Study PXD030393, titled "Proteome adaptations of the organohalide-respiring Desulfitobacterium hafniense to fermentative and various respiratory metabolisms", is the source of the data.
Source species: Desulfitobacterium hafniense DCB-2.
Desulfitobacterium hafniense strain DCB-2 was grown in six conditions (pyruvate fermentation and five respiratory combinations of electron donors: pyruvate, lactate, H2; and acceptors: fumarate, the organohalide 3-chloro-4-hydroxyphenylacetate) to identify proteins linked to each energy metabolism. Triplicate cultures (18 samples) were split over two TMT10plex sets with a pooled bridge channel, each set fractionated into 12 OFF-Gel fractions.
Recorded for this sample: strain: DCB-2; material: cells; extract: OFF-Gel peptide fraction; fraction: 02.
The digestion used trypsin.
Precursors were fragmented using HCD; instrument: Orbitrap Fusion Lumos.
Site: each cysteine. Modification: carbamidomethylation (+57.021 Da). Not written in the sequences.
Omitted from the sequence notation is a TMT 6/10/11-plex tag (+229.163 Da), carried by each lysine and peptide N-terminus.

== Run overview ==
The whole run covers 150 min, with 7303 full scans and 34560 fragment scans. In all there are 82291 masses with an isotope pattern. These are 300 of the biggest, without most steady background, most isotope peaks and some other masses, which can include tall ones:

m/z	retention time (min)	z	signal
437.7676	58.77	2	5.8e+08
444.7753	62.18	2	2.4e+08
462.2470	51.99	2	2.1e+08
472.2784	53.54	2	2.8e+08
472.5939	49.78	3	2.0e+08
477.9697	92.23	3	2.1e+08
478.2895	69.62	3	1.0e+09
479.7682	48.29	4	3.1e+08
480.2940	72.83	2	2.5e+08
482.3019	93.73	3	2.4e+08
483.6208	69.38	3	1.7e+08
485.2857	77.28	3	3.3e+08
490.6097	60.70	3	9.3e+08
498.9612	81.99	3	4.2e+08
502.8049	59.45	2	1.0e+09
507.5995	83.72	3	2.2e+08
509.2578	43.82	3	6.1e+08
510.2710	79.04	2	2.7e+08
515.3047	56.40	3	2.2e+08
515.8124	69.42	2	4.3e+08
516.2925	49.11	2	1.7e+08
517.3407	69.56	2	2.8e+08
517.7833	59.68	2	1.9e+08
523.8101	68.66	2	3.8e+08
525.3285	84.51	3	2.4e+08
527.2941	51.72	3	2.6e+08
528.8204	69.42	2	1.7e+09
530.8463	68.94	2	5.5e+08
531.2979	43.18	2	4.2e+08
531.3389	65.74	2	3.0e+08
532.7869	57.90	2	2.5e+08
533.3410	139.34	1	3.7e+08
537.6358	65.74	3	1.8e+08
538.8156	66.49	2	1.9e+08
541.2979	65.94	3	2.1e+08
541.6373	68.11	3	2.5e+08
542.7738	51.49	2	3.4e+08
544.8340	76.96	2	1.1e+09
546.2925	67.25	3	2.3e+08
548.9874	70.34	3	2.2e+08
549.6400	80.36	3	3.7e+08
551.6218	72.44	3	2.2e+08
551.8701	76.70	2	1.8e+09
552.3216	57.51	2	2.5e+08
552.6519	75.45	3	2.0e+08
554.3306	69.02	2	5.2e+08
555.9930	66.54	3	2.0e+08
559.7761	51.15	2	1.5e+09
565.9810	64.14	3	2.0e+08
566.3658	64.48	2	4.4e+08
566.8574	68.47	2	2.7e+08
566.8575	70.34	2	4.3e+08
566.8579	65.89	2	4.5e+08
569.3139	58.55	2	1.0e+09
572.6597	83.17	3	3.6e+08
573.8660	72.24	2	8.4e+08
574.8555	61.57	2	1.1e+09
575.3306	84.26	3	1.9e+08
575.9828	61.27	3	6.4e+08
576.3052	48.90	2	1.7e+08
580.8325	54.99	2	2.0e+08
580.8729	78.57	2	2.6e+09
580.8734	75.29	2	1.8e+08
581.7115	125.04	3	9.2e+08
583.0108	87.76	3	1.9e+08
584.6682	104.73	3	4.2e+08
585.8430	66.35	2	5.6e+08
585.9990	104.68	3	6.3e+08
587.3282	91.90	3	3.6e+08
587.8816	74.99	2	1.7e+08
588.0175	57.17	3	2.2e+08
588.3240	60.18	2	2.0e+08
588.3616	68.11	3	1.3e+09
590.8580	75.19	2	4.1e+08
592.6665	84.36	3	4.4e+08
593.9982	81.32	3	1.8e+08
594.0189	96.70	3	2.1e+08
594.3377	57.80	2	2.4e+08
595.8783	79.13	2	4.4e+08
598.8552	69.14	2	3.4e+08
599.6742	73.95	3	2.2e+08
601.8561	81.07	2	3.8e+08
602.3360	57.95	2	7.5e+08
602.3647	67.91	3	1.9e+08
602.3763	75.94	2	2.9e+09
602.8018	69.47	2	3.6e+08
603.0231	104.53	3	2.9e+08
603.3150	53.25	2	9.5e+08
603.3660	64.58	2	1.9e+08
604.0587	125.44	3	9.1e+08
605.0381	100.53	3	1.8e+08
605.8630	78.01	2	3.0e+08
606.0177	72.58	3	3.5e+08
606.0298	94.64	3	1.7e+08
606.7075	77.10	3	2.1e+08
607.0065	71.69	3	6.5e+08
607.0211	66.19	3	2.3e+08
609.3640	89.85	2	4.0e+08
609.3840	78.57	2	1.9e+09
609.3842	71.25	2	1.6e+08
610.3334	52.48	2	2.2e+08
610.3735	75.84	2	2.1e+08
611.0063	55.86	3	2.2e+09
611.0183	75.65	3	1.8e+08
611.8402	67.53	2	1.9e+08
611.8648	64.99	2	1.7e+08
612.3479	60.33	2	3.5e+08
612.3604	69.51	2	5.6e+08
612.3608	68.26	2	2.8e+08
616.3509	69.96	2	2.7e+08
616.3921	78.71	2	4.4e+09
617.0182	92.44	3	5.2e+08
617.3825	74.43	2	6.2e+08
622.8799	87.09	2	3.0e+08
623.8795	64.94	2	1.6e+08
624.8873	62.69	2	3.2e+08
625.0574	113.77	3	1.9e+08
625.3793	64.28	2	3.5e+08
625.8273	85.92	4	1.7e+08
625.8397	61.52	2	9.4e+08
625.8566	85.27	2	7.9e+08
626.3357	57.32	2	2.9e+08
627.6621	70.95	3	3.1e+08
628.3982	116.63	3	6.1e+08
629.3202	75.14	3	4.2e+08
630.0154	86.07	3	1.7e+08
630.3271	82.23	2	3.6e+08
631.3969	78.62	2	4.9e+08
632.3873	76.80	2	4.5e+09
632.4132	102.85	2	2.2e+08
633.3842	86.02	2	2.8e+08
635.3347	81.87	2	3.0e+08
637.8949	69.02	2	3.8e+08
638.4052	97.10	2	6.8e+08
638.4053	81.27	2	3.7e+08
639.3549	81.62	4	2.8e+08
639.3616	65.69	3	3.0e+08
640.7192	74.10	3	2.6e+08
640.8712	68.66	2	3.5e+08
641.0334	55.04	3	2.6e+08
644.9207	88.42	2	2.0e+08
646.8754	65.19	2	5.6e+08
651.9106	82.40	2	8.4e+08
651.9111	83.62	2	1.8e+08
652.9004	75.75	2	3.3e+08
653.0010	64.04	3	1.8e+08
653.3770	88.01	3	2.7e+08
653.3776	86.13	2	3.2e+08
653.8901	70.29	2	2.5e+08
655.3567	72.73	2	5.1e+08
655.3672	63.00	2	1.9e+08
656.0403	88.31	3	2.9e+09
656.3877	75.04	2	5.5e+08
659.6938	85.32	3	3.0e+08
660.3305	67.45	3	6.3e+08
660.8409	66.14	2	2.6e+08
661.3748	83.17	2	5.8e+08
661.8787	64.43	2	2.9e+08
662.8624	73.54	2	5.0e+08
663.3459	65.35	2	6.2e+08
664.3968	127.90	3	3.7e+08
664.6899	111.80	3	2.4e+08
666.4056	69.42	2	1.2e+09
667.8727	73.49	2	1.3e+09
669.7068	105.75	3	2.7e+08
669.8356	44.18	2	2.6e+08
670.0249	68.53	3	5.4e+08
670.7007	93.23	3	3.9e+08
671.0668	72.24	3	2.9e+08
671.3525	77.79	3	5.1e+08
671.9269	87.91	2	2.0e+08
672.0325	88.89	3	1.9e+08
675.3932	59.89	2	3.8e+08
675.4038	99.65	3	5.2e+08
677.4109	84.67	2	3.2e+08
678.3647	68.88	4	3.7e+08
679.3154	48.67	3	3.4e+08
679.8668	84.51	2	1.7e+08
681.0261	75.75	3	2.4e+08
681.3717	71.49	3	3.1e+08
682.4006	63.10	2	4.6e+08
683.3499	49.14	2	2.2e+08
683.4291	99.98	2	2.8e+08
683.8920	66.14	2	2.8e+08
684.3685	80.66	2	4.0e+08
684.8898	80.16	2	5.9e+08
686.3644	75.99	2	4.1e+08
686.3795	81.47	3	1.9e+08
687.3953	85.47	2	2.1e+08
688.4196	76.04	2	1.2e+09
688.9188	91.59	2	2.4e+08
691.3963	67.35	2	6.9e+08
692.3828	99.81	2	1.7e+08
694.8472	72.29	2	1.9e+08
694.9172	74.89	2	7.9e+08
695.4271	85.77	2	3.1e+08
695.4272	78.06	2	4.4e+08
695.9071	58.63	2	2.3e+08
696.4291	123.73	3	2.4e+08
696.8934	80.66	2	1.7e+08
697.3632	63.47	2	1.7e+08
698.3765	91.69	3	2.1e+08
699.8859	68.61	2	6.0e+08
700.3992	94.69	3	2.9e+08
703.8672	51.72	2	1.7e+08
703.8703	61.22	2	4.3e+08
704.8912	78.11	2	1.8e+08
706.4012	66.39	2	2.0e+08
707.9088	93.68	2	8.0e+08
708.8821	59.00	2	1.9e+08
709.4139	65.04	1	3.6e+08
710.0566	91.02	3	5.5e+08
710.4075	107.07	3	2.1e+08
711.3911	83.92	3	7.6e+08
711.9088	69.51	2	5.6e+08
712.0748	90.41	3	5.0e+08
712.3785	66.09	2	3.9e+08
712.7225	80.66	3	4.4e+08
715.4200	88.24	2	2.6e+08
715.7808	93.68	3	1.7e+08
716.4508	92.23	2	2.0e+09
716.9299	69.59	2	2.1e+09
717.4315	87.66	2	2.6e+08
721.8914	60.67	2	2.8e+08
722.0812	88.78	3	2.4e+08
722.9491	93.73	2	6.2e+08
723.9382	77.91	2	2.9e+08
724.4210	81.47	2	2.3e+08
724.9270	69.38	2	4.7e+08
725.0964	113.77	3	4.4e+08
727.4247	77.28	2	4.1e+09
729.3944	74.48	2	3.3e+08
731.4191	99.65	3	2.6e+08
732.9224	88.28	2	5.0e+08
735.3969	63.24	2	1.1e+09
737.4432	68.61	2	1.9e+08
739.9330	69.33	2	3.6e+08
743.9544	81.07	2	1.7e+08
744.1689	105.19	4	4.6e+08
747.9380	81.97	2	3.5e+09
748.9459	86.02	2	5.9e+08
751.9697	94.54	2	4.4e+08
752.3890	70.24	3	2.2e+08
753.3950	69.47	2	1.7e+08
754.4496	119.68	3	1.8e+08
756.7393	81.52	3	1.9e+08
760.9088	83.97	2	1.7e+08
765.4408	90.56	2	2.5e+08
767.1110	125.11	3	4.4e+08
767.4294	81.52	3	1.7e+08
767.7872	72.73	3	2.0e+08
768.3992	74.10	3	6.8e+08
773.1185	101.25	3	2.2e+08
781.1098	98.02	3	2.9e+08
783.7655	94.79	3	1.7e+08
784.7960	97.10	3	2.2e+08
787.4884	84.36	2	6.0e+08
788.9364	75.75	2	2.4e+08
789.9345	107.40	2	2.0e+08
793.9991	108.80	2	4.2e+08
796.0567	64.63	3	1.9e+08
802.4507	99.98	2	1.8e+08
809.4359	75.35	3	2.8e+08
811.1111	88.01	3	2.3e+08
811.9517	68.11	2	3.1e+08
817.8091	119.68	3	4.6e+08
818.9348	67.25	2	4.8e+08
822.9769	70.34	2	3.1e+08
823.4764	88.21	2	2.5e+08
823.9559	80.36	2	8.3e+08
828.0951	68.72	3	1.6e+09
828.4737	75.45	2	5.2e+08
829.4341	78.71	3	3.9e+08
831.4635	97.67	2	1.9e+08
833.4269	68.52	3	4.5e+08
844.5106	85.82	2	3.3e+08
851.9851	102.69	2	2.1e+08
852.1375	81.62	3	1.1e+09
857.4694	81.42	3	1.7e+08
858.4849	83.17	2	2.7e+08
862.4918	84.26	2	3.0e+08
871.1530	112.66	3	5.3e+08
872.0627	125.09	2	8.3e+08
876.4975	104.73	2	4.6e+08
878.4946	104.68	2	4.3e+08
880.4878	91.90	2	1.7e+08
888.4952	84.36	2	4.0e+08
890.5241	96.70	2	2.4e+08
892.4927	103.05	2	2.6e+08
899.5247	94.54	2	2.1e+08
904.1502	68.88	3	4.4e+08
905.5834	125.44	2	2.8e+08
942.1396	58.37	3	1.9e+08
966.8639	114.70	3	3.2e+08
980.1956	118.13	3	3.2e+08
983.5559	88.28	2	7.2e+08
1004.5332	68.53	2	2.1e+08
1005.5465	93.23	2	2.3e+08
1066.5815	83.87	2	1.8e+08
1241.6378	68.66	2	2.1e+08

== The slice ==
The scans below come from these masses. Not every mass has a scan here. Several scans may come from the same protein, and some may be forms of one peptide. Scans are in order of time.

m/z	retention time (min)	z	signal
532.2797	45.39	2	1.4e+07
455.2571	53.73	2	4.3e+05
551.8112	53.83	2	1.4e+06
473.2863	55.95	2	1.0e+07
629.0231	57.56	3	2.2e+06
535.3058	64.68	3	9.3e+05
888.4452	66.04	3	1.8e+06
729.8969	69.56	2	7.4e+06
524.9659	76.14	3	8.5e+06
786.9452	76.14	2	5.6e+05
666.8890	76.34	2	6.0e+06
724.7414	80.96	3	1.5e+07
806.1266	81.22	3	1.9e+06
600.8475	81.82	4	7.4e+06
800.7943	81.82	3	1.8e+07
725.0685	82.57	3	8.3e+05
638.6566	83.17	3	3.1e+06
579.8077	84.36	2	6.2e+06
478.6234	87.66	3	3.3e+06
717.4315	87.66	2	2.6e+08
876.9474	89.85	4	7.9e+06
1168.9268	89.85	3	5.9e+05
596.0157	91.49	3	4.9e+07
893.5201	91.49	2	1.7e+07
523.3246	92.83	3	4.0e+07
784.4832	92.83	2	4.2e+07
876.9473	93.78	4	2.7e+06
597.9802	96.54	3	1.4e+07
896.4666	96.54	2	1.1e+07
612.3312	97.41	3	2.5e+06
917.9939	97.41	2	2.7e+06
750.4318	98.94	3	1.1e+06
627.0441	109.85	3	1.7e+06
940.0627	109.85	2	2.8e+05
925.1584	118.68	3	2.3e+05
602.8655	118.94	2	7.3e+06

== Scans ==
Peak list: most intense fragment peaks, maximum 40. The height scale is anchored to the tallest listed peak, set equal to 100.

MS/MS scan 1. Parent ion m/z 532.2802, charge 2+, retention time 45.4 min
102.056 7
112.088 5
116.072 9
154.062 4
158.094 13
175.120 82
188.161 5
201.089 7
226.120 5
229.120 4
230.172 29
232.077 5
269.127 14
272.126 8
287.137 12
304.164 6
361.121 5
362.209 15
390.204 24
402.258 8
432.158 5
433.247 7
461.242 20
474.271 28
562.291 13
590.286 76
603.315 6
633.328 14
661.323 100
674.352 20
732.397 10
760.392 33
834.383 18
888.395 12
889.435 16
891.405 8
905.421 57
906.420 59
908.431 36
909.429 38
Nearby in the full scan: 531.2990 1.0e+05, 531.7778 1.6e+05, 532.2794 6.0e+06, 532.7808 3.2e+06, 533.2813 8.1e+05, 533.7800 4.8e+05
Matched peaks: 661.323: b4, 175.120: y1, 590.286: b3, 760.392: b5, 230.172: tag ion, 474.271: y4, 390.204: b1, 461.242: b2, 674.352: y6, 889.435: b6, 362.209: a1, 633.328: a4, 562.291: a3, 158.094: y1-NH3, 287.137: y2-NH3, 732.397: a5, 272.126: internal AEA, 433.247: a2, 201.089: internal AE, 102.056: imm(E), 304.164: y2, 603.315: y5, 112.088: imm(R-NH3), 229.120: internal VE
Plausible peptides:
  CAEAVER [99%]
Source protein: Uroporphyrinogen-III decarboxylase-like protein (Dhaf_2125, B8FS23)

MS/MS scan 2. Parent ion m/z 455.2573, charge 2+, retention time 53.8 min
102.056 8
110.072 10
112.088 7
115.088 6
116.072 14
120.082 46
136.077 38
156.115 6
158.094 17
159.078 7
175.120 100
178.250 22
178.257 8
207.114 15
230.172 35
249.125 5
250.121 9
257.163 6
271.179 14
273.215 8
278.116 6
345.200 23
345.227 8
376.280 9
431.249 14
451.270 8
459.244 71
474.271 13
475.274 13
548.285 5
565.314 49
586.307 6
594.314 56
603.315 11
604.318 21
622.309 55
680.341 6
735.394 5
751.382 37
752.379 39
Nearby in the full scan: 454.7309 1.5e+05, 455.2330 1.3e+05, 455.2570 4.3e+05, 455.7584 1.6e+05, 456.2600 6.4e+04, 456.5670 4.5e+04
Matched peaks: -
Plausible peptides: unassigned

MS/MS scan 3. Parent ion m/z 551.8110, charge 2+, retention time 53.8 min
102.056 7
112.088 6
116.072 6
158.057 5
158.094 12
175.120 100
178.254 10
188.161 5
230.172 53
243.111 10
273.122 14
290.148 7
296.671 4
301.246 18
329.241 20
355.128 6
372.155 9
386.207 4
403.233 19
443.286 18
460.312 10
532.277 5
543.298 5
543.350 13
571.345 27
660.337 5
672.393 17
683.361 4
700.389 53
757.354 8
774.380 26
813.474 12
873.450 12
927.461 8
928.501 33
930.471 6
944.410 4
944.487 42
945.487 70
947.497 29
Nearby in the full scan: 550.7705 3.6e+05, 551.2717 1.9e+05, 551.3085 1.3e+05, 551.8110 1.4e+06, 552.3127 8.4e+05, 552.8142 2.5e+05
Matched peaks: 175.120: y1, 230.172: tag ion, 700.389: b4, 928.501: b6, 571.345: b3, 774.380: y6, 329.241: b1, 403.233: y3, 301.246: a1, 443.286: b2, 672.393: a4, 273.122: y2-NH3, 543.350: a3, 813.474: b5, 158.094: y1-NH3, 243.111: internal NQ, 372.155: internal NQE, 757.354: y6-NH3, 290.148: y2, 102.056: imm(E), 112.088: imm(R-NH3), 532.277: y4, 543.298: precursor-NH3²⁺, 660.337: y5, 386.207: y3-NH3, 683.361: b4-NH3
Plausible peptides:
  VNQEIDR [99%]
Source protein: Uroporphyrinogen-III decarboxylase-like protein (Dhaf_2125, B8FS23)

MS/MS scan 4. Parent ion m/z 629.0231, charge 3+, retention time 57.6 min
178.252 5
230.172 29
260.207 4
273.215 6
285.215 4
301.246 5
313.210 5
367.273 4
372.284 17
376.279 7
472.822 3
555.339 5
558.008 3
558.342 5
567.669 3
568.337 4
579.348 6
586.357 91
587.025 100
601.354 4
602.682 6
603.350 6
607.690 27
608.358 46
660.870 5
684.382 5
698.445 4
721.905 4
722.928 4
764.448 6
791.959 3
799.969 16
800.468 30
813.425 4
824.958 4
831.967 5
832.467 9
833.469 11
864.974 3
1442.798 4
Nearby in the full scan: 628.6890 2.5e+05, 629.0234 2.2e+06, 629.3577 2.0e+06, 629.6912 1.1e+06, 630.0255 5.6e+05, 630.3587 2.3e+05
Matched peaks: 230.172: tag ion, 376.279: y1, 684.382: b4-CH4SO, 813.425: b5-CH4SO, 367.273: y2²⁺
Plausible peptides:
  M(+15.99)IEEEQM(+15.99)KK [90%]
Source protein: Large ribosomal subunit protein bL19 (rplS, B8FRL1)

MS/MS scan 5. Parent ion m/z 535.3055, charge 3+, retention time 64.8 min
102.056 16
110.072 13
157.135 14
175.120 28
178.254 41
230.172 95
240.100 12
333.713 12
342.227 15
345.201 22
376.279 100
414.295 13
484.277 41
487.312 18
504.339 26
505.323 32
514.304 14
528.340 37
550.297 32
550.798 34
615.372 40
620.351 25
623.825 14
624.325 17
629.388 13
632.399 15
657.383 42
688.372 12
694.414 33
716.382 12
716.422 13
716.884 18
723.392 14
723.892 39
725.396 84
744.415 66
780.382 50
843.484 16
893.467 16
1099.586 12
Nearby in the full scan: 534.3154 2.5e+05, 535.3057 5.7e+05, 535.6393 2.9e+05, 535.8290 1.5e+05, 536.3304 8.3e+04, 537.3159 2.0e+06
Matched peaks: 376.279: y1, 230.172: tag ion, 780.382: y4, 484.277: b2-NH3, 550.798: b7²⁺ isotope, 694.414: b4-NH3, 505.323: y2, 550.297: b7²⁺, 620.351: y3, 345.201: b1, 487.312: y2-H2O, 893.467: y5, 102.056: imm(E), 1099.586: b7
Plausible peptides:
  DRPILCDEK [99%]
Source protein: Aldehyde oxidase and xanthine dehydrogenase molybdopterin binding (Dhaf_3146, B8G1B6)

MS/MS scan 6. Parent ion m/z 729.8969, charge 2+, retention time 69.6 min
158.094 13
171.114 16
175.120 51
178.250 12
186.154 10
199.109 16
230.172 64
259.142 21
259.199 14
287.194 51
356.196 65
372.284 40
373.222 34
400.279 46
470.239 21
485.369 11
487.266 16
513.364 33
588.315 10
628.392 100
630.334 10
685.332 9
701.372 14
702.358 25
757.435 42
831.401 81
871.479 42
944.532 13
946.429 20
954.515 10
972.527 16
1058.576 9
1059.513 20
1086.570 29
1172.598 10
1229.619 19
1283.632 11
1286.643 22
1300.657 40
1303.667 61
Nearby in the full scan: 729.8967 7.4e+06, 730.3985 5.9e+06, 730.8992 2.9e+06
Matched peaks: 628.392: b4, 831.401: y7, 356.196: y3-NH3, 230.172: tag ion, 287.194: b1, 175.120: y1, 400.279: b2, 871.479: b6, 757.435: b5, 372.284: a2, 373.222: y3, 513.364: b3, 1086.570: b8, 702.358: y6, 259.142: y2-NH3, 470.239: y4-NH3, 946.429: y8, 1059.513: y9, 171.114: internal PT-CO, 487.266: y4, 199.109: internal PT, 972.527: b7, 259.199: a1, 158.094: y1-NH3, 944.532: a7, 485.369: a3, 954.515: b7-H2O, 1172.598: y10, 588.315: y5, 685.332: y6-NH3, 1058.576: a8
Plausible peptides:
  GLLDENTNPTR [99%]
Source protein: Aldehyde oxidase and xanthine dehydrogenase molybdopterin binding (Dhaf_3146, B8G1B6)

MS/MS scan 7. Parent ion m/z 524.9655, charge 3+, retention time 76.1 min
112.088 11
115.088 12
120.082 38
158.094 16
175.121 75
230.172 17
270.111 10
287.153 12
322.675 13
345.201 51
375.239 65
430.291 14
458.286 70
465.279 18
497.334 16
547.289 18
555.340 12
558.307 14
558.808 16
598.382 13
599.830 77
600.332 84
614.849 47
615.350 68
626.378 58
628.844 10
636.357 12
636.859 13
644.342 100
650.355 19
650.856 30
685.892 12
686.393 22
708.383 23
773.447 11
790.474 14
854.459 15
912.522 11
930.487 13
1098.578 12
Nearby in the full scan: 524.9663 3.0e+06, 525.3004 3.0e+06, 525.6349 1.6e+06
Matched peaks: 644.342: y6, 600.332: b9²⁺ isotope, 599.830: b9²⁺, 175.121: y1, 458.286: b2, 615.350: y11²⁺ isotope, 375.239: y3, 626.378: b4, 345.201: b1, 614.849: y11²⁺, 120.082: imm(F), 650.856: b10²⁺ isotope, 650.355: b10²⁺, 547.289: y5, 465.279: b6²⁺, 230.172: tag ion, 558.808: y10²⁺ isotope, 158.094: y1-NH3, 430.291: a2, 558.307: y10²⁺, 598.382: a4, 322.675: y6²⁺, 930.487: y8-NH3, 555.340: b3, 1098.578: y10-NH3, 112.088: imm(R-NH3), 773.447: b5, 912.522: b6-NH3, 270.111: internal PGD
Plausible peptides:
  DLPAFRPGDTVR [99%]
Source protein: Large ribosomal subunit protein bL19 (rplS, B8FRL1)

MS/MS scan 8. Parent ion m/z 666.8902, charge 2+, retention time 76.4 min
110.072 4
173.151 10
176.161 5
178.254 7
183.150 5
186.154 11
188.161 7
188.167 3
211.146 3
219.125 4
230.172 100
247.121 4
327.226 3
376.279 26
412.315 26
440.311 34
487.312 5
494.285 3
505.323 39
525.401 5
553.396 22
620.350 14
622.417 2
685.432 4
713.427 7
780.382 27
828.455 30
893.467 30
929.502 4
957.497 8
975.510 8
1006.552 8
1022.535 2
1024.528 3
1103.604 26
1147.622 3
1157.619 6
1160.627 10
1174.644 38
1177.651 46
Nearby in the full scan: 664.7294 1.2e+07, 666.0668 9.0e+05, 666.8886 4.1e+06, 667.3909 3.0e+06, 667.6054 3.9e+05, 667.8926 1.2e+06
Relative to scan 5, the neutral mass is about 271.13 Da lighter. Recurring here: scan 5's y1, y2, y3, y4 and y5. Moved by the same mass: that scan's b7 to 828.455 (b5 here).
Matched peaks: 230.172: tag ion, 505.323: y2, 440.311: b2, 828.455: b5, 893.467: y5, 780.382: y4, 376.279: y1, 412.315: a2, 553.396: b3, 620.350: y3, 957.497: b6, 1006.552: y6, 713.427: b4, 525.401: a3, 487.312: y2-H2O, 929.502: a6, 685.432: a4, 327.226: b1
Plausible peptides:
  PILCDEK [99%]
Source protein: Aldehyde oxidase and xanthine dehydrogenase molybdopterin binding (Dhaf_3146, B8G1B6)

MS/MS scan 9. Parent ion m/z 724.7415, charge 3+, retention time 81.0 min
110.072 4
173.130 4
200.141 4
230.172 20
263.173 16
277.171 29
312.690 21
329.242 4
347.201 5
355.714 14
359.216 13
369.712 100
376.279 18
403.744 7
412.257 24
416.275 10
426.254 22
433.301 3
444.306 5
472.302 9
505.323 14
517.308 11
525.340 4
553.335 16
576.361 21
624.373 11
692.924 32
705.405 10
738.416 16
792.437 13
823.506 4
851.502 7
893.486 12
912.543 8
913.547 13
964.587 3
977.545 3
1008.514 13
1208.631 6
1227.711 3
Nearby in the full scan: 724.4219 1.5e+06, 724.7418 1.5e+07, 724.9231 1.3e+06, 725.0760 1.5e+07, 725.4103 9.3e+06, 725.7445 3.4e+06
Matched peaks: 369.712: b5²⁺, 277.171: b3²⁺, 412.257: internal ANIL, 426.254: b6²⁺, 312.690: b4²⁺, 576.361: y3, 230.172: tag ion, 376.279: y1, 738.416: b5, 553.335: b3, 505.323: y2, 792.437: y5, 1008.514: y7, 893.486: y6, 624.373: b4, 517.308: b8-H2O²⁺, 416.275: b2, 705.405: y4, 851.502: b6, 1208.631: y9, 110.072: imm(H), 823.506: a6, 525.340: a3, 329.242: b1, 964.587: b7
Plausible peptides:
  VSHANILSIDTSEAEK [99%]
Source protein: Aldehyde oxidase and xanthine dehydrogenase molybdopterin binding (Dhaf_3146, B8G1B6)

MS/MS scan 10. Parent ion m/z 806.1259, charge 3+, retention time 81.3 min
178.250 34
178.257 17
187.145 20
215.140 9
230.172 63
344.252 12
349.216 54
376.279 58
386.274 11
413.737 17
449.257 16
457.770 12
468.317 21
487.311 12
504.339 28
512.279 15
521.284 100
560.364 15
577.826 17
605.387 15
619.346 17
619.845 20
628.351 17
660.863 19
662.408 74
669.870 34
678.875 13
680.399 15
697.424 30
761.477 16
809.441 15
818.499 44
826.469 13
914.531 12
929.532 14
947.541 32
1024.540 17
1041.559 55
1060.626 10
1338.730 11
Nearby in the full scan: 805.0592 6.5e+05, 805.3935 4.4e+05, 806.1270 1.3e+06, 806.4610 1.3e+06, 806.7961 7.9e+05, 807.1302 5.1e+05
Matched peaks: -
Plausible peptides: none found

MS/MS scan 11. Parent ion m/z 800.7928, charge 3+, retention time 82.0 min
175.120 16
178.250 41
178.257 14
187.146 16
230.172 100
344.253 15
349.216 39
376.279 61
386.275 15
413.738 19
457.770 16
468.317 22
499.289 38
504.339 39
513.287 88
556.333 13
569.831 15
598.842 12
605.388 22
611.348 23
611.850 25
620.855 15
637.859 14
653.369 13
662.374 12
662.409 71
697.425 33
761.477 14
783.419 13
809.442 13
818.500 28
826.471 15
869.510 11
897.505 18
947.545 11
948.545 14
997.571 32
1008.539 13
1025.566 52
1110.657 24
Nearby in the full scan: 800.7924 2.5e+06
Matched peaks: 230.172: tag ion, 513.287: b7²⁺, 662.409: y4, 376.279: y1, 1025.566: b7, 349.216: b4²⁺, 504.339: y2, 697.425: b4, 997.571: a7, 818.500: y6, 611.850: b9-H2O²⁺ isotope, 611.348: b9-H2O²⁺, 468.317: b2-NH3, 605.388: y3, 413.738: b5²⁺, 897.505: b6, 386.275: b1, 569.831: b8²⁺, 826.471: b5, 761.477: y5, 1008.539: b7-NH3, 809.442: b5-NH3, 947.545: y7, 869.510: a6
Plausible peptides:
  RVPDEAQITTIEGVGTQK [99%]
Source protein: Aldehyde oxidase and xanthine dehydrogenase molybdopterin binding (Dhaf_3146, B8G1B6)

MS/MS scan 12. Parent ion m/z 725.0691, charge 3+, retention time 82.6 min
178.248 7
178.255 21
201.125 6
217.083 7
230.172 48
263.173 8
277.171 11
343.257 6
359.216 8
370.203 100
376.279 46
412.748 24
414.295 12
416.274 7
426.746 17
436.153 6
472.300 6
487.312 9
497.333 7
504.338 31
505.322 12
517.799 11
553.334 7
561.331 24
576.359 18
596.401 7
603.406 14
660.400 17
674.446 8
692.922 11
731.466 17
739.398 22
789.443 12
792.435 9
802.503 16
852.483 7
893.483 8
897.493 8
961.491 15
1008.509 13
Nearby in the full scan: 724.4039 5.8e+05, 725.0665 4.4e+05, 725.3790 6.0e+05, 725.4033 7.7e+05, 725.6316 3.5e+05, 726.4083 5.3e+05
Against scan 9, this peptide measures about 0.98 Da heavier. Shared peaks include that scan's b3, b3²⁺, y1, y2, y3, y5, y6 and y7. Shifted by that mass, divided by the ion's charge: scan 9's b5 to 739.398, b5²⁺ to 370.203, b6 to 852.483, b6²⁺ to 426.746.
Matched peaks: 370.203: b5²⁺, 230.172: tag ion, 376.279: y1, 739.398: b5, 576.359: y3, 426.746: b6²⁺, 1008.509: y7, 505.322: y2, 517.799: b8-H2O²⁺, 277.171: b3²⁺, 487.312: y2-H2O, 792.435: y5, 893.483: y6, 416.274: b2, 553.334: b3, 852.483: b6, 217.083: internal DT, 201.125: internal LS
Plausible peptides:
  VSHAN(+0.98)ILSIDTSEAEK [98%]
Source protein: Aldehyde oxidase and xanthine dehydrogenase molybdopterin binding (Dhaf_3146, B8G1B6)

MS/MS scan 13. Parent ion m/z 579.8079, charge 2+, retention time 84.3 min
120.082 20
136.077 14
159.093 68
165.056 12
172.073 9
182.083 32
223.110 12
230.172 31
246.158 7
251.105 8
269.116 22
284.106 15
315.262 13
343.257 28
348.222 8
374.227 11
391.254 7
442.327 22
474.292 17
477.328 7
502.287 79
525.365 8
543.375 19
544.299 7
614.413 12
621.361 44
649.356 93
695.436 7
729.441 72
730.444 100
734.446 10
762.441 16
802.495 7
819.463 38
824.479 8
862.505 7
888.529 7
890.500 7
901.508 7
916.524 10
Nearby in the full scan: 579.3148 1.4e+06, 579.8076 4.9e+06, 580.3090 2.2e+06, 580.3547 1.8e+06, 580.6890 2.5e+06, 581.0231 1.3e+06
Matched peaks: 649.356: b4, 502.287: b3, 621.361: a4, 819.463: b6, 182.083: y1, 230.172: tag ion, 269.116: y2, 120.082: imm(F), 474.292: a3, 762.441: b5, 136.077: imm(Y), 374.227: b2, 734.446: a5, 251.105: y2-H2O, 890.500: b7, 862.505: a7
Plausible peptides:
  GSQFIGASY [99%]
Source protein: Aldehyde oxidase and xanthine dehydrogenase molybdopterin binding (Dhaf_3146, B8G1B6)

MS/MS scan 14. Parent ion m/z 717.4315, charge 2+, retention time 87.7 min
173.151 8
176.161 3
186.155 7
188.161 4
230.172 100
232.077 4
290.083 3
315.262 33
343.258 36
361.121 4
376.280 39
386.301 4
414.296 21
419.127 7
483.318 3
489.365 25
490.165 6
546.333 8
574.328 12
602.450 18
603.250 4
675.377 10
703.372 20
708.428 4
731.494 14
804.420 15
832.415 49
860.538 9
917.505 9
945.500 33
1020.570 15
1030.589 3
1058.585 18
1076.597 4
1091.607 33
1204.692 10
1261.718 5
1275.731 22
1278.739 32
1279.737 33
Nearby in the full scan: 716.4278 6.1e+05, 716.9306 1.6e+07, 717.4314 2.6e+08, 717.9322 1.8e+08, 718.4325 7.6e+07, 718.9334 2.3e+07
Matched peaks: 230.172: tag ion, 832.415: b5, 376.280: y1, 343.258: b1, 945.500: b6, 1091.607: y7, 315.262: a1, 489.365: y2, 414.296: b2, 703.372: b4, 602.450: y3, 1058.585: b7, 1020.570: y6, 804.420: a5, 731.494: y4, 574.328: b3, 675.377: a4, 860.538: y5, 917.505: a6, 546.333: a3, 419.127: internal CEE, 490.165: internal ACEE, 232.077: internal AC, 386.301: a2, 708.428: precursor-H2O²⁺, 361.121: internal ACE, 290.083: internal CE, 1030.589: a7
Plausible peptides:
  IACEELLK [99%]
Source protein: Aldehyde oxidase and xanthine dehydrogenase molybdopterin binding (Dhaf_3146, B8G1B6)

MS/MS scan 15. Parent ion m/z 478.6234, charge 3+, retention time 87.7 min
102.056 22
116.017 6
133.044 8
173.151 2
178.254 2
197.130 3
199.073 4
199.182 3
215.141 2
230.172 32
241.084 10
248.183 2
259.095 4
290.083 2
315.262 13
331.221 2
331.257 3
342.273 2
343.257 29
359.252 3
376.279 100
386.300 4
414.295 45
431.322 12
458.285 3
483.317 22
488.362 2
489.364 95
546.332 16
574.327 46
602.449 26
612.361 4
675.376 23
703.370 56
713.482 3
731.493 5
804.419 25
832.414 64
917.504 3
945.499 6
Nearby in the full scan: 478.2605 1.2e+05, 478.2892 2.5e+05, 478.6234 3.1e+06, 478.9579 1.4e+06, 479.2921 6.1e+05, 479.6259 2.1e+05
The same neutral mass as scan 14, in a different charge state and at about the same time. The peaks in common include that scan's b3, b4, b5, b6, y1, y2, y3 and y4.
Matched peaks: 376.279: y1, 489.364: y2, 832.414: b5, 703.370: b4, 574.327: b3, 414.295: b2, 230.172: tag ion, 343.257: b1, 602.449: y3, 804.419: a5, 675.376: a4, 102.056: imm(E), 546.332: a3, 315.262: a1, 241.084: internal EE-H2O, 133.044: imm(C(cam)), 945.499: b6, 731.493: y4, 259.095: internal EE, 386.300: a2, 917.504: a6, 713.482: y4-H2O, 359.252: y1-NH3, 290.083: internal CE
Plausible peptides:
  IACEELLK [99%]
Source protein: Aldehyde oxidase and xanthine dehydrogenase molybdopterin binding (Dhaf_3146, B8G1B6)

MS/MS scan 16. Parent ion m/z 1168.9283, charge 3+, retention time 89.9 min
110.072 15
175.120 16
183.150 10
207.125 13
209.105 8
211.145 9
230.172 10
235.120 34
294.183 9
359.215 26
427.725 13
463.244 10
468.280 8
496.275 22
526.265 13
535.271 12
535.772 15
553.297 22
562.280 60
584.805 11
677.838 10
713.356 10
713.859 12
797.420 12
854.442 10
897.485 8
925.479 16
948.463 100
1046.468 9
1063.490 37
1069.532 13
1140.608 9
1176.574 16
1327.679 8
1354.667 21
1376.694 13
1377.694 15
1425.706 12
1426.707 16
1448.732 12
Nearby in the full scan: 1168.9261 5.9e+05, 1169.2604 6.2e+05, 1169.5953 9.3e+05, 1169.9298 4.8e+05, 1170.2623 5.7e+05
Matched peaks: 948.463: y9, 562.280: y5, 1063.490: y10, 235.120: internal PH, 359.215: b1, 496.275: b2, 553.297: b3, 1354.667: b12, 1426.707: b13 isotope, 1176.574: y11, 925.479: b7, 175.120: y1, 535.772: b9²⁺ isotope, 110.072: imm(H), 1377.694: y13 isotope, 526.265: b9-H2O²⁺, 427.725: b6²⁺, 207.125: internal PH-CO, 1376.694: y13, 1069.532: b9, 1425.706: b13, 535.271: b9²⁺, 713.859: b13²⁺ isotope, 797.420: b5, 584.805: b10²⁺, 713.356: b13²⁺, 677.838: b12²⁺, 230.172: tag ion, 854.442: b6, 183.150: internal PL-CO, 463.244: b7²⁺, 1046.468: y10-NH3, 211.145: internal PL, 897.485: a7, 468.280: a2, 209.105: internal HA
Plausible peptides:
  EHGPFGASGVGEAPLTSPHASIIN(+0.98)GITDACGVR [98%]
Source protein: Aldehyde oxidase and xanthine dehydrogenase molybdopterin binding (Dhaf_3146, B8G1B6)

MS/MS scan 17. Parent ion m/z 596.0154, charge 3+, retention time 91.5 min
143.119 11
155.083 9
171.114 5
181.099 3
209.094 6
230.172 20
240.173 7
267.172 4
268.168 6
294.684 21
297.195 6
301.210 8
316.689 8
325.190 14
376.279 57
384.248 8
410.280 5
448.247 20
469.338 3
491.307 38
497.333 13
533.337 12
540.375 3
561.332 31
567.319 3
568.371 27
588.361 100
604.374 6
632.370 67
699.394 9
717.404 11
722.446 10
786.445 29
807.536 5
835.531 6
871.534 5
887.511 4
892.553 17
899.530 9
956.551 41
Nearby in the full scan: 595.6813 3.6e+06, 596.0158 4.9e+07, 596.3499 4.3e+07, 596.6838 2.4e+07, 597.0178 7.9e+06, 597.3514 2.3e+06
Matched peaks: 588.361: y3, 632.370: b4, 376.279: y1, 956.551: b8, 491.307: y2, 561.332: b3, 786.445: b6, 568.371: b4-CH4SO, 294.684: y3²⁺, 448.247: b2, 230.172: tag ion, 892.553: b8-CH4SO, 325.190: internal PGLG, 497.333: b3-CH4SO, 533.337: a3, 143.119: internal GL-CO, 717.404: y4, 722.446: b6-CH4SO, 155.083: internal PG, 899.530: b7, 699.394: y4-H2O, 384.248: b2-CH4SO, 301.210: b1, 604.374: a4, 835.531: b7-CH4SO, 268.168: internal PGL, 171.114: internal GL, 871.534: a7, 887.511: y6, 567.319: internal PGLGLE
Plausible peptides:
  AM(+15.99)IAPGLGLEPDK [99%]
Source protein: Aldehyde oxidase and xanthine dehydrogenase molybdopterin binding (Dhaf_3146, B8G1B6)

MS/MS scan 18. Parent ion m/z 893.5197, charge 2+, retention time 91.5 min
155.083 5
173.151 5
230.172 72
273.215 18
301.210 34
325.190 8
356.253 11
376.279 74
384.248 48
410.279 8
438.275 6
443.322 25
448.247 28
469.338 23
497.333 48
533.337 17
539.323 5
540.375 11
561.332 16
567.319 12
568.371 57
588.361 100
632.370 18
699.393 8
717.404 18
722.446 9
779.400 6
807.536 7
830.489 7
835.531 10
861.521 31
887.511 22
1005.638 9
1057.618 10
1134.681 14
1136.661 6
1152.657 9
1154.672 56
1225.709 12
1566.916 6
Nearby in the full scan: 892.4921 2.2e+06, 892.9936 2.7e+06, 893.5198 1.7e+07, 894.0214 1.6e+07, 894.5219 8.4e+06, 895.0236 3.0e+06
Same neutral mass as scan 17, in a different charge state and at about the same time. Shared peaks include that scan's b1, b2, b3, b4, y1, y3, y4 and y6.
Matched peaks: 588.361: y3, 376.279: y1, 230.172: tag ion, 568.371: b4-CH4SO, 1154.672: y9, 497.333: b3-CH4SO, 384.248: b2-CH4SO, 301.210: b1, 861.521: precursor-CH4SO²⁺, 448.247: b2, 887.511: y6, 717.404: y4, 632.370: b4, 273.215: a1, 533.337: a3, 561.332: b3, 1134.681: b10-CH4SO, 567.319: internal PGLGLE, 1225.709: y10, 1057.618: y8, 835.531: b7-CH4SO, 722.446: b6-CH4SO, 1005.638: b9-CH4SO, 325.190: internal PGLG, 699.393: y4-H2O, 830.489: y5, 438.275: internal PGLGL, 1136.661: y9-H2O, 155.083: internal PG
Plausible peptides:
  AM(+15.99)IAPGLGLEPDK [99%]
Source protein: Aldehyde oxidase and xanthine dehydrogenase molybdopterin binding (Dhaf_3146, B8G1B6)

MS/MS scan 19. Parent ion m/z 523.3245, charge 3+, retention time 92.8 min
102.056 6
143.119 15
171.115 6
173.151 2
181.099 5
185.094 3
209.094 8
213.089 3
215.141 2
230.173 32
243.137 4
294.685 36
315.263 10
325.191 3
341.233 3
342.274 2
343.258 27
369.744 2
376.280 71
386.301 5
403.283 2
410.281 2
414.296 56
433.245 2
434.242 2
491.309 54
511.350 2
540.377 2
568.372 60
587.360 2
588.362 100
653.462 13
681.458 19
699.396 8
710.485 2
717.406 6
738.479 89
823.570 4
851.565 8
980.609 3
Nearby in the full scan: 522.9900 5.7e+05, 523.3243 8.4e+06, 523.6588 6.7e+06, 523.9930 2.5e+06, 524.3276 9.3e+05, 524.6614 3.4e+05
Compared with scan 17, the neutral mass is about 218.07 Da lighter. The peaks in common include scan 17's y1, y2, y3, y3²⁺ and y4. Shifted by that mass: that scan's b3 to 343.258 (b1 here), b4 to 414.296 (b2 here), b6 to 568.372 (b4 here), b7 to 681.458 (b5 here), b8 to 738.479 (b6 here).
Matched peaks: 588.362: y3, 738.479: b6, 376.280: y1, 568.372: b4, 414.296: b2, 491.309: y2, 294.685: y3²⁺, 230.173: tag ion, 343.258: b1, 681.458: b5, 143.119: internal GL-CO, 653.462: a5, 315.263: a1, 699.396: y4-H2O, 851.565: b7, 717.406: y4, 171.115: internal GL, 102.056: imm(E), 386.301: a2, 823.570: a7, 243.137: internal LE, 980.609: b8, 185.094: internal PD-CO, 325.191: internal PGLG, 213.089: internal PD, 710.485: a6, 540.377: a4, 511.350: b3, 215.141: internal LE-CO
Plausible peptides:
  IAPGLGLEPDK [99%]
Source protein: Aldehyde oxidase and xanthine dehydrogenase molybdopterin binding (Dhaf_3146, B8G1B6)

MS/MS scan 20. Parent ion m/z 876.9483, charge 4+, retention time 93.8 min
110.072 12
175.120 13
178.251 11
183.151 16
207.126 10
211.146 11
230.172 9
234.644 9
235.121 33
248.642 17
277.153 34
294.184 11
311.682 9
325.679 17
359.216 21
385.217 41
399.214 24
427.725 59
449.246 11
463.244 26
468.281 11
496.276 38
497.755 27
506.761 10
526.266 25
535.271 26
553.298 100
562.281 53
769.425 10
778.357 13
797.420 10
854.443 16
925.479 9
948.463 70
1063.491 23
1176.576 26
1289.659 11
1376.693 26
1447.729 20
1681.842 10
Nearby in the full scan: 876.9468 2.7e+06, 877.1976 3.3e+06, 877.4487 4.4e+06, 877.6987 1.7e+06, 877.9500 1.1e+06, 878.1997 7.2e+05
Same neutral mass as scan 16, at another charge, but 4 min later. Recurring here: that scan's b7²⁺, b9²⁺, y1, y5, y9, y10, y11 and y13.
Matched peaks: 553.298: b3, 948.463: y9, 427.725: b6²⁺, 562.281: y5, 496.276: b2, 277.153: b3²⁺, 235.121: internal PH, 497.755: b8-H2O²⁺, 535.271: b9²⁺, 1376.693: y13, 1176.576: y11, 463.244: b7²⁺, 526.266: b9-H2O²⁺, 399.214: b5²⁺, 1063.491: y10, 359.216: b1, 1447.729: y14, 248.642: b2²⁺, 325.679: b4²⁺, 183.151: internal PL-CO, 854.443: b6, 175.120: y1, 778.357: y7, 110.072: imm(H), 211.146: internal PL, 1289.659: y12, 468.281: a2, 1681.842: y16, 207.126: internal PH-CO, 506.761: b8²⁺, 797.420: b5, 769.425: a5, 230.172: tag ion, 925.479: b7
Plausible peptides:
  EHGPFGASGVGEAPLTSPHASIIN(+0.98)GITDACGVR [99%]
Source protein: Aldehyde oxidase and xanthine dehydrogenase molybdopterin binding (Dhaf_3146, B8G1B6)

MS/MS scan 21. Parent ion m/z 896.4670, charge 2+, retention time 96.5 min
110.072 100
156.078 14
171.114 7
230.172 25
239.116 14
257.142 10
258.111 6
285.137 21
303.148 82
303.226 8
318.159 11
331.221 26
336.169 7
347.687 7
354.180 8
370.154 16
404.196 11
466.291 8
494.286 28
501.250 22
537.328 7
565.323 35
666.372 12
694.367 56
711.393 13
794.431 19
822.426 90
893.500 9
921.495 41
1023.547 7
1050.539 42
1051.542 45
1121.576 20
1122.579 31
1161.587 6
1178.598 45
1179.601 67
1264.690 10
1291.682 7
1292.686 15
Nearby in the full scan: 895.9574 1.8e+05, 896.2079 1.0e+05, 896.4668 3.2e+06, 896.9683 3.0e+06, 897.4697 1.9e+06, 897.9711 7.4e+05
Matched peaks: 110.072: imm(H), 822.426: b5, 303.148: y2, 694.367: b4, 1178.598: b9, 1051.542: b7 isotope, 1050.539: b7, 921.495: b6, 565.323: b3, 494.286: b2, 331.221: b1, 230.172: tag ion, 501.250: y4, 285.137: y2-H2O, 1121.576: b8, 794.431: a5, 239.116: internal TH, 666.372: a4, 404.196: y3, 318.159: internal PTH-H2O, 893.500: a6, 303.226: a1, 466.291: a2, 336.169: internal PTH, 1291.682: b10, 171.114: internal GL, 537.328: a3, 258.111: internal EQ
Plausible peptides:
  TYAEQVEAGLPTHF [99%]
Source protein: Aldehyde oxidase and xanthine dehydrogenase molybdopterin binding (Dhaf_3146, B8G1B6)

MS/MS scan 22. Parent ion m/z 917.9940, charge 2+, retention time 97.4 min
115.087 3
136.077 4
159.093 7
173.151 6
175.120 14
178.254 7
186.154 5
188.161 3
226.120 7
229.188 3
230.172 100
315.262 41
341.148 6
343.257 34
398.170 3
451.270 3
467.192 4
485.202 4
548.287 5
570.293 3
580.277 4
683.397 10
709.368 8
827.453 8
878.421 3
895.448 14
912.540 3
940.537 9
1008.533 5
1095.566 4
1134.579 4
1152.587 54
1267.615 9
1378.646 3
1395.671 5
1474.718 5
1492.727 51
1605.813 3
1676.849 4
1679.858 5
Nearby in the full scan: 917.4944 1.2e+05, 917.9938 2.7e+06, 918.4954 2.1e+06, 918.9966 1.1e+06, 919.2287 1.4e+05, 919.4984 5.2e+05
Matched peaks: 230.172: tag ion, 1152.587: y10, 1492.727: y13, 315.262: a1, 343.257: b1, 895.448: y7, 175.120: y1, 683.397: b4, 1267.615: y11, 940.537: b7, 709.368: y6, 827.453: b6, 159.093: imm(W), 226.120: internal PQ, 341.148: internal PQD, 1395.671: y12, 548.287: y9²⁺, 1008.533: y8, 1474.718: y13-H2O, 136.077: imm(Y), 485.202: internal PQDGS, 1095.566: y9, 1134.579: y10-H2O, 1378.646: y12-NH3, 451.270: y3, 912.540: a7, 878.421: y7-NH3, 398.170: internal PQDG
Plausible peptides:
  LPQDGSIWGSNYIR [99%]
Source protein: Aldehyde oxidase and xanthine dehydrogenase molybdopterin binding (Dhaf_3146, B8G1B6)

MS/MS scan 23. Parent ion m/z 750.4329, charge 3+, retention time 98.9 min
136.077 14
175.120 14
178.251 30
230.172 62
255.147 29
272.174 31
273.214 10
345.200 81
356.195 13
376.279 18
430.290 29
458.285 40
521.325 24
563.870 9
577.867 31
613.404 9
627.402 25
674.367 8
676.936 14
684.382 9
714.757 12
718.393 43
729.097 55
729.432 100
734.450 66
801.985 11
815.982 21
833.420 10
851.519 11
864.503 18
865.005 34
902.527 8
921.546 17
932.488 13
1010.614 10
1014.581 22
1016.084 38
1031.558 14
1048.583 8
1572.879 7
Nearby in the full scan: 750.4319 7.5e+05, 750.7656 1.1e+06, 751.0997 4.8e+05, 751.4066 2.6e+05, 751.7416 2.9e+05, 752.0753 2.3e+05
Matched peaks: 729.432: precursor-CH4SO³⁺ isotope, 345.200: b1, 734.450: b9²⁺, 230.172: tag ion, 729.097: precursor-CH4SO³⁺, 718.393: y6-CH4SO, 458.285: b2, 577.867: b6²⁺, 272.174: y2, 430.290: a2, 255.147: y2-NH3, 627.402: b7²⁺, 521.325: b5²⁺, 815.982: b10²⁺, 136.077: imm(Y), 676.936: b8²⁺, 1031.558: y9-CH4SO, 175.120: y1, 356.195: y3-NH3, 932.488: y8-CH4SO, 833.420: y7-CH4SO, 684.382: b4
Plausible peptides:
  DIPEKLVVDYVM(+15.99)TPR [99%]
Source protein: Aldehyde oxidase and xanthine dehydrogenase molybdopterin binding (Dhaf_3146, B8G1B6)

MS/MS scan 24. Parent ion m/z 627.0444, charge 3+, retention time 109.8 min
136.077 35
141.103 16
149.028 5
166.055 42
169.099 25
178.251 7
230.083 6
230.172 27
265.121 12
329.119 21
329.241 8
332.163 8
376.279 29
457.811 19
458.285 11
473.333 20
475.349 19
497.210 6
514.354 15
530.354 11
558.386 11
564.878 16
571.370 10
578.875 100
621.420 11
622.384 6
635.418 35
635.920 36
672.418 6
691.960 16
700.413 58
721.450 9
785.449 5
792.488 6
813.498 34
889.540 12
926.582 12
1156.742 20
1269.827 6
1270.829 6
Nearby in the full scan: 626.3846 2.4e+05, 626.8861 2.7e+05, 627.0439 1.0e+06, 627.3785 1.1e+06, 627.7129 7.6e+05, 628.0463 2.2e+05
Matched peaks: 578.875: b6²⁺, 166.055: y1, 635.920: b7²⁺ isotope, 136.077: imm(Y), 635.418: b7²⁺, 230.172: tag ion, 169.099: internal PA, 329.119: y2, 1156.742: b6, 457.811: b4²⁺, 141.103: internal PA-CO, 691.960: b8²⁺, 514.354: b5²⁺, 265.121: y2-CH4SO, 332.163: internal PAY, 329.241: b1, 497.210: y4, 1270.829: b7 isotope, 1269.827: b7
Plausible peptides:
  VKVELEILPAYM(+15.99) [99%]
Source protein: Aldehyde oxidase and xanthine dehydrogenase molybdopterin binding (Dhaf_3146, B8G1B6)

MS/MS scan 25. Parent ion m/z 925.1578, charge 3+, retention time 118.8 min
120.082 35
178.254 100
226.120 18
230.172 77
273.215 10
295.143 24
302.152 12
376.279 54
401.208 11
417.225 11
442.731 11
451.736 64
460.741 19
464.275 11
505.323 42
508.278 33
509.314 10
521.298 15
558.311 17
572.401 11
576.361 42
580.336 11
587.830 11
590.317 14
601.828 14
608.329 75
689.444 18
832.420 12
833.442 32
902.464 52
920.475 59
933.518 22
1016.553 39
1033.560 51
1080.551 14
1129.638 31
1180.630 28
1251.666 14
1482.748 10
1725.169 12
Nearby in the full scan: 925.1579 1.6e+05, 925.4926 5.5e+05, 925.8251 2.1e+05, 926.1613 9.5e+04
Matched peaks: 230.172: tag ion, 608.329: b4, 920.475: b7, 376.279: y1, 902.464: b7-H2O, 1033.560: b8, 505.323: y2, 576.361: y3, 1016.553: y7-CH4SO, 120.082: imm(F), 833.442: b6, 1129.638: y8-CH4SO, 1180.630: b9, 933.518: y6, 689.444: y4, 226.120: internal PQ, 521.298: b3, 1080.551: y7, 590.317: b4-H2O, 1251.666: b10, 401.208: internal ATEV, 464.275: b2, 580.336: a4, 273.215: a1
Plausible peptides:
  AYGSPQSLFATEVLM(+15.99)DELAEK [99%]
Source protein: Aldehyde oxidase and xanthine dehydrogenase molybdopterin binding (Dhaf_3146, B8G1B6)

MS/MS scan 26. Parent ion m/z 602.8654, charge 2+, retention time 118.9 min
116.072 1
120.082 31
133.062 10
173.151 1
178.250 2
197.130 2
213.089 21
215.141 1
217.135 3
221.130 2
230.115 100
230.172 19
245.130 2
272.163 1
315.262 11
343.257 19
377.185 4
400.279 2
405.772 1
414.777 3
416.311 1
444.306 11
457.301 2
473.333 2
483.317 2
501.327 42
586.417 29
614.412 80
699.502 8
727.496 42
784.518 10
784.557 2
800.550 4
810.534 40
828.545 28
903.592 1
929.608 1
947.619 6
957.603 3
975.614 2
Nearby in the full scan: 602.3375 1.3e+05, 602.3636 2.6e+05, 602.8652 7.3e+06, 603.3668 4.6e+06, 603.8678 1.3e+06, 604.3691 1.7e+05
Matched peaks: 230.115: y2, 614.412: b4, 501.327: b3, 727.496: b5, 810.534: b6-H2O, 120.082: imm(F), 586.417: a4, 828.545: b6, 213.089: y2-NH3, 230.172: tag ion, 343.257: b1, 315.262: a1, 444.306: b2, 133.062: y1, 699.502: a5, 947.619: a7, 800.550: a6, 377.185: y3, 957.603: b7-H2O, 217.135: internal FP-CO, 197.130: internal IT-H2O, 483.317: b3-H2O, 975.614: b7, 473.333: a3, 245.130: internal FP, 272.163: internal TGL, 215.141: internal IT, 416.311: a2
Plausible peptides:
  ITGLITFPN [99%]
Source protein: Aldehyde oxidase and xanthine dehydrogenase molybdopterin binding (Dhaf_3146, B8G1B6)

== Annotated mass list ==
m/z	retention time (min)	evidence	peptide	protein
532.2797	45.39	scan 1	CAEAVER	Uroporphyrinogen-III decarboxylase-like protein (B8FS23)
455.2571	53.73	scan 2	unknown	-
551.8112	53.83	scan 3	VNQEIDR	Uroporphyrinogen-III decarboxylase-like protein (B8FS23)
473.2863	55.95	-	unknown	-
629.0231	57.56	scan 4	M(+15.99)IEEEQM(+15.99)KK	rplS
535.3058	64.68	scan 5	DRPILCDEK	Aldehyde oxidase and xanthine dehydrogenase molybdopterin binding (B8G1B6)
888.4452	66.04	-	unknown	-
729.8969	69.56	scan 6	GLLDENTNPTR	Aldehyde oxidase and xanthine dehydrogenase molybdopterin binding (B8G1B6)
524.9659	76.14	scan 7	DLPAFRPGDTVR	rplS
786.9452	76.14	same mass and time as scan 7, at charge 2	DLPAFRPGDTVR	rplS
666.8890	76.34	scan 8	PILCDEK	Aldehyde oxidase and xanthine dehydrogenase molybdopterin binding (B8G1B6)
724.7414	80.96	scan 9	VSHANILSIDTSEAEK	Aldehyde oxidase and xanthine dehydrogenase molybdopterin binding (B8G1B6)
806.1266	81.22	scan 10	unknown	-
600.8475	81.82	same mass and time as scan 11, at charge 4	RVPDEAQITTIEGVGTQK	Aldehyde oxidase and xanthine dehydrogenase molybdopterin binding (B8G1B6)
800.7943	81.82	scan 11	RVPDEAQITTIEGVGTQK	Aldehyde oxidase and xanthine dehydrogenase molybdopterin binding (B8G1B6)
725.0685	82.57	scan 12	VSHAN(+0.98)ILSIDTSEAEK	Aldehyde oxidase and xanthine dehydrogenase molybdopterin binding (B8G1B6)
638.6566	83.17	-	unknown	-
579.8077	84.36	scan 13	GSQFIGASY	Aldehyde oxidase and xanthine dehydrogenase molybdopterin binding (B8G1B6)
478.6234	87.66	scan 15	IACEELLK	Aldehyde oxidase and xanthine dehydrogenase molybdopterin binding (B8G1B6)
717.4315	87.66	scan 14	IACEELLK	Aldehyde oxidase and xanthine dehydrogenase molybdopterin binding (B8G1B6)
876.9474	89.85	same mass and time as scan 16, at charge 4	EHGPFGASGVGEAPLTSPHASIIN(+0.98)GITDACGVR	Aldehyde oxidase and xanthine dehydrogenase molybdopterin binding (B8G1B6)
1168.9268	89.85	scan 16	EHGPFGASGVGEAPLTSPHASIIN(+0.98)GITDACGVR	Aldehyde oxidase and xanthine dehydrogenase molybdopterin binding (B8G1B6)
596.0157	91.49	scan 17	AM(+15.99)IAPGLGLEPDK	Aldehyde oxidase and xanthine dehydrogenase molybdopterin binding (B8G1B6)
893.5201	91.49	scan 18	AM(+15.99)IAPGLGLEPDK	Aldehyde oxidase and xanthine dehydrogenase molybdopterin binding (B8G1B6)
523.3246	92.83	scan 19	IAPGLGLEPDK	Aldehyde oxidase and xanthine dehydrogenase molybdopterin binding (B8G1B6)
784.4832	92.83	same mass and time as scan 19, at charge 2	IAPGLGLEPDK	Aldehyde oxidase and xanthine dehydrogenase molybdopterin binding (B8G1B6)
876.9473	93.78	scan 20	EHGPFGASGVGEAPLTSPHASIIN(+0.98)GITDACGVR	Aldehyde oxidase and xanthine dehydrogenase molybdopterin binding (B8G1B6)
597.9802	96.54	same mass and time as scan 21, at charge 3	TYAEQVEAGLPTHF	Aldehyde oxidase and xanthine dehydrogenase molybdopterin binding (B8G1B6)
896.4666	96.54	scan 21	TYAEQVEAGLPTHF	Aldehyde oxidase and xanthine dehydrogenase molybdopterin binding (B8G1B6)
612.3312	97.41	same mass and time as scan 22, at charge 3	LPQDGSIWGSNYIR	Aldehyde oxidase and xanthine dehydrogenase molybdopterin binding (B8G1B6)
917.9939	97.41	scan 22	LPQDGSIWGSNYIR	Aldehyde oxidase and xanthine dehydrogenase molybdopterin binding (B8G1B6)
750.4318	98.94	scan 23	DIPEKLVVDYVM(+15.99)TPR	Aldehyde oxidase and xanthine dehydrogenase molybdopterin binding (B8G1B6)
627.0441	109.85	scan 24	VKVELEILPAYM(+15.99)	Aldehyde oxidase and xanthine dehydrogenase molybdopterin binding (B8G1B6)
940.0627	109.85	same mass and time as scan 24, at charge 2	VKVELEILPAYM(+15.99)	Aldehyde oxidase and xanthine dehydrogenase molybdopterin binding (B8G1B6)
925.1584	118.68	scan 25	AYGSPQSLFATEVLM(+15.99)DELAEK	Aldehyde oxidase and xanthine dehydrogenase molybdopterin binding (B8G1B6)
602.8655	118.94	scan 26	ITGLITFPN	Aldehyde oxidase and xanthine dehydrogenase molybdopterin binding (B8G1B6)

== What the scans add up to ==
- Scans 1 and 3: 2 peptides of Uroporphyrinogen-III decarboxylase-like protein (Dhaf_2125, B8FS23). These scans cover residues 279-285 and 315-321 of its 327 residues.
- Scans 4 and 7: 2 peptides of Large ribosomal subunit protein bL19 (rplS, B8FRL1). These scans cover residues 6-26 of its 113 residues.
- Scans 5, 6, 8, 9, 11, 12, 13, 14, 15, 16, 17, 18, 19, 20, 21, 22, 23, 24, 25 and 26: 16 peptides of Aldehyde oxidase and xanthine dehydrogenase molybdopterin binding (Dhaf_3146, B8G1B6). These scans cover residues 66-83, 113-123, 169-182, 217-232, 251-259, 266-274, 300-311, 398-410, 503-511, 535-555, 710-717, 728-741 and 844-891 of its 910 residues.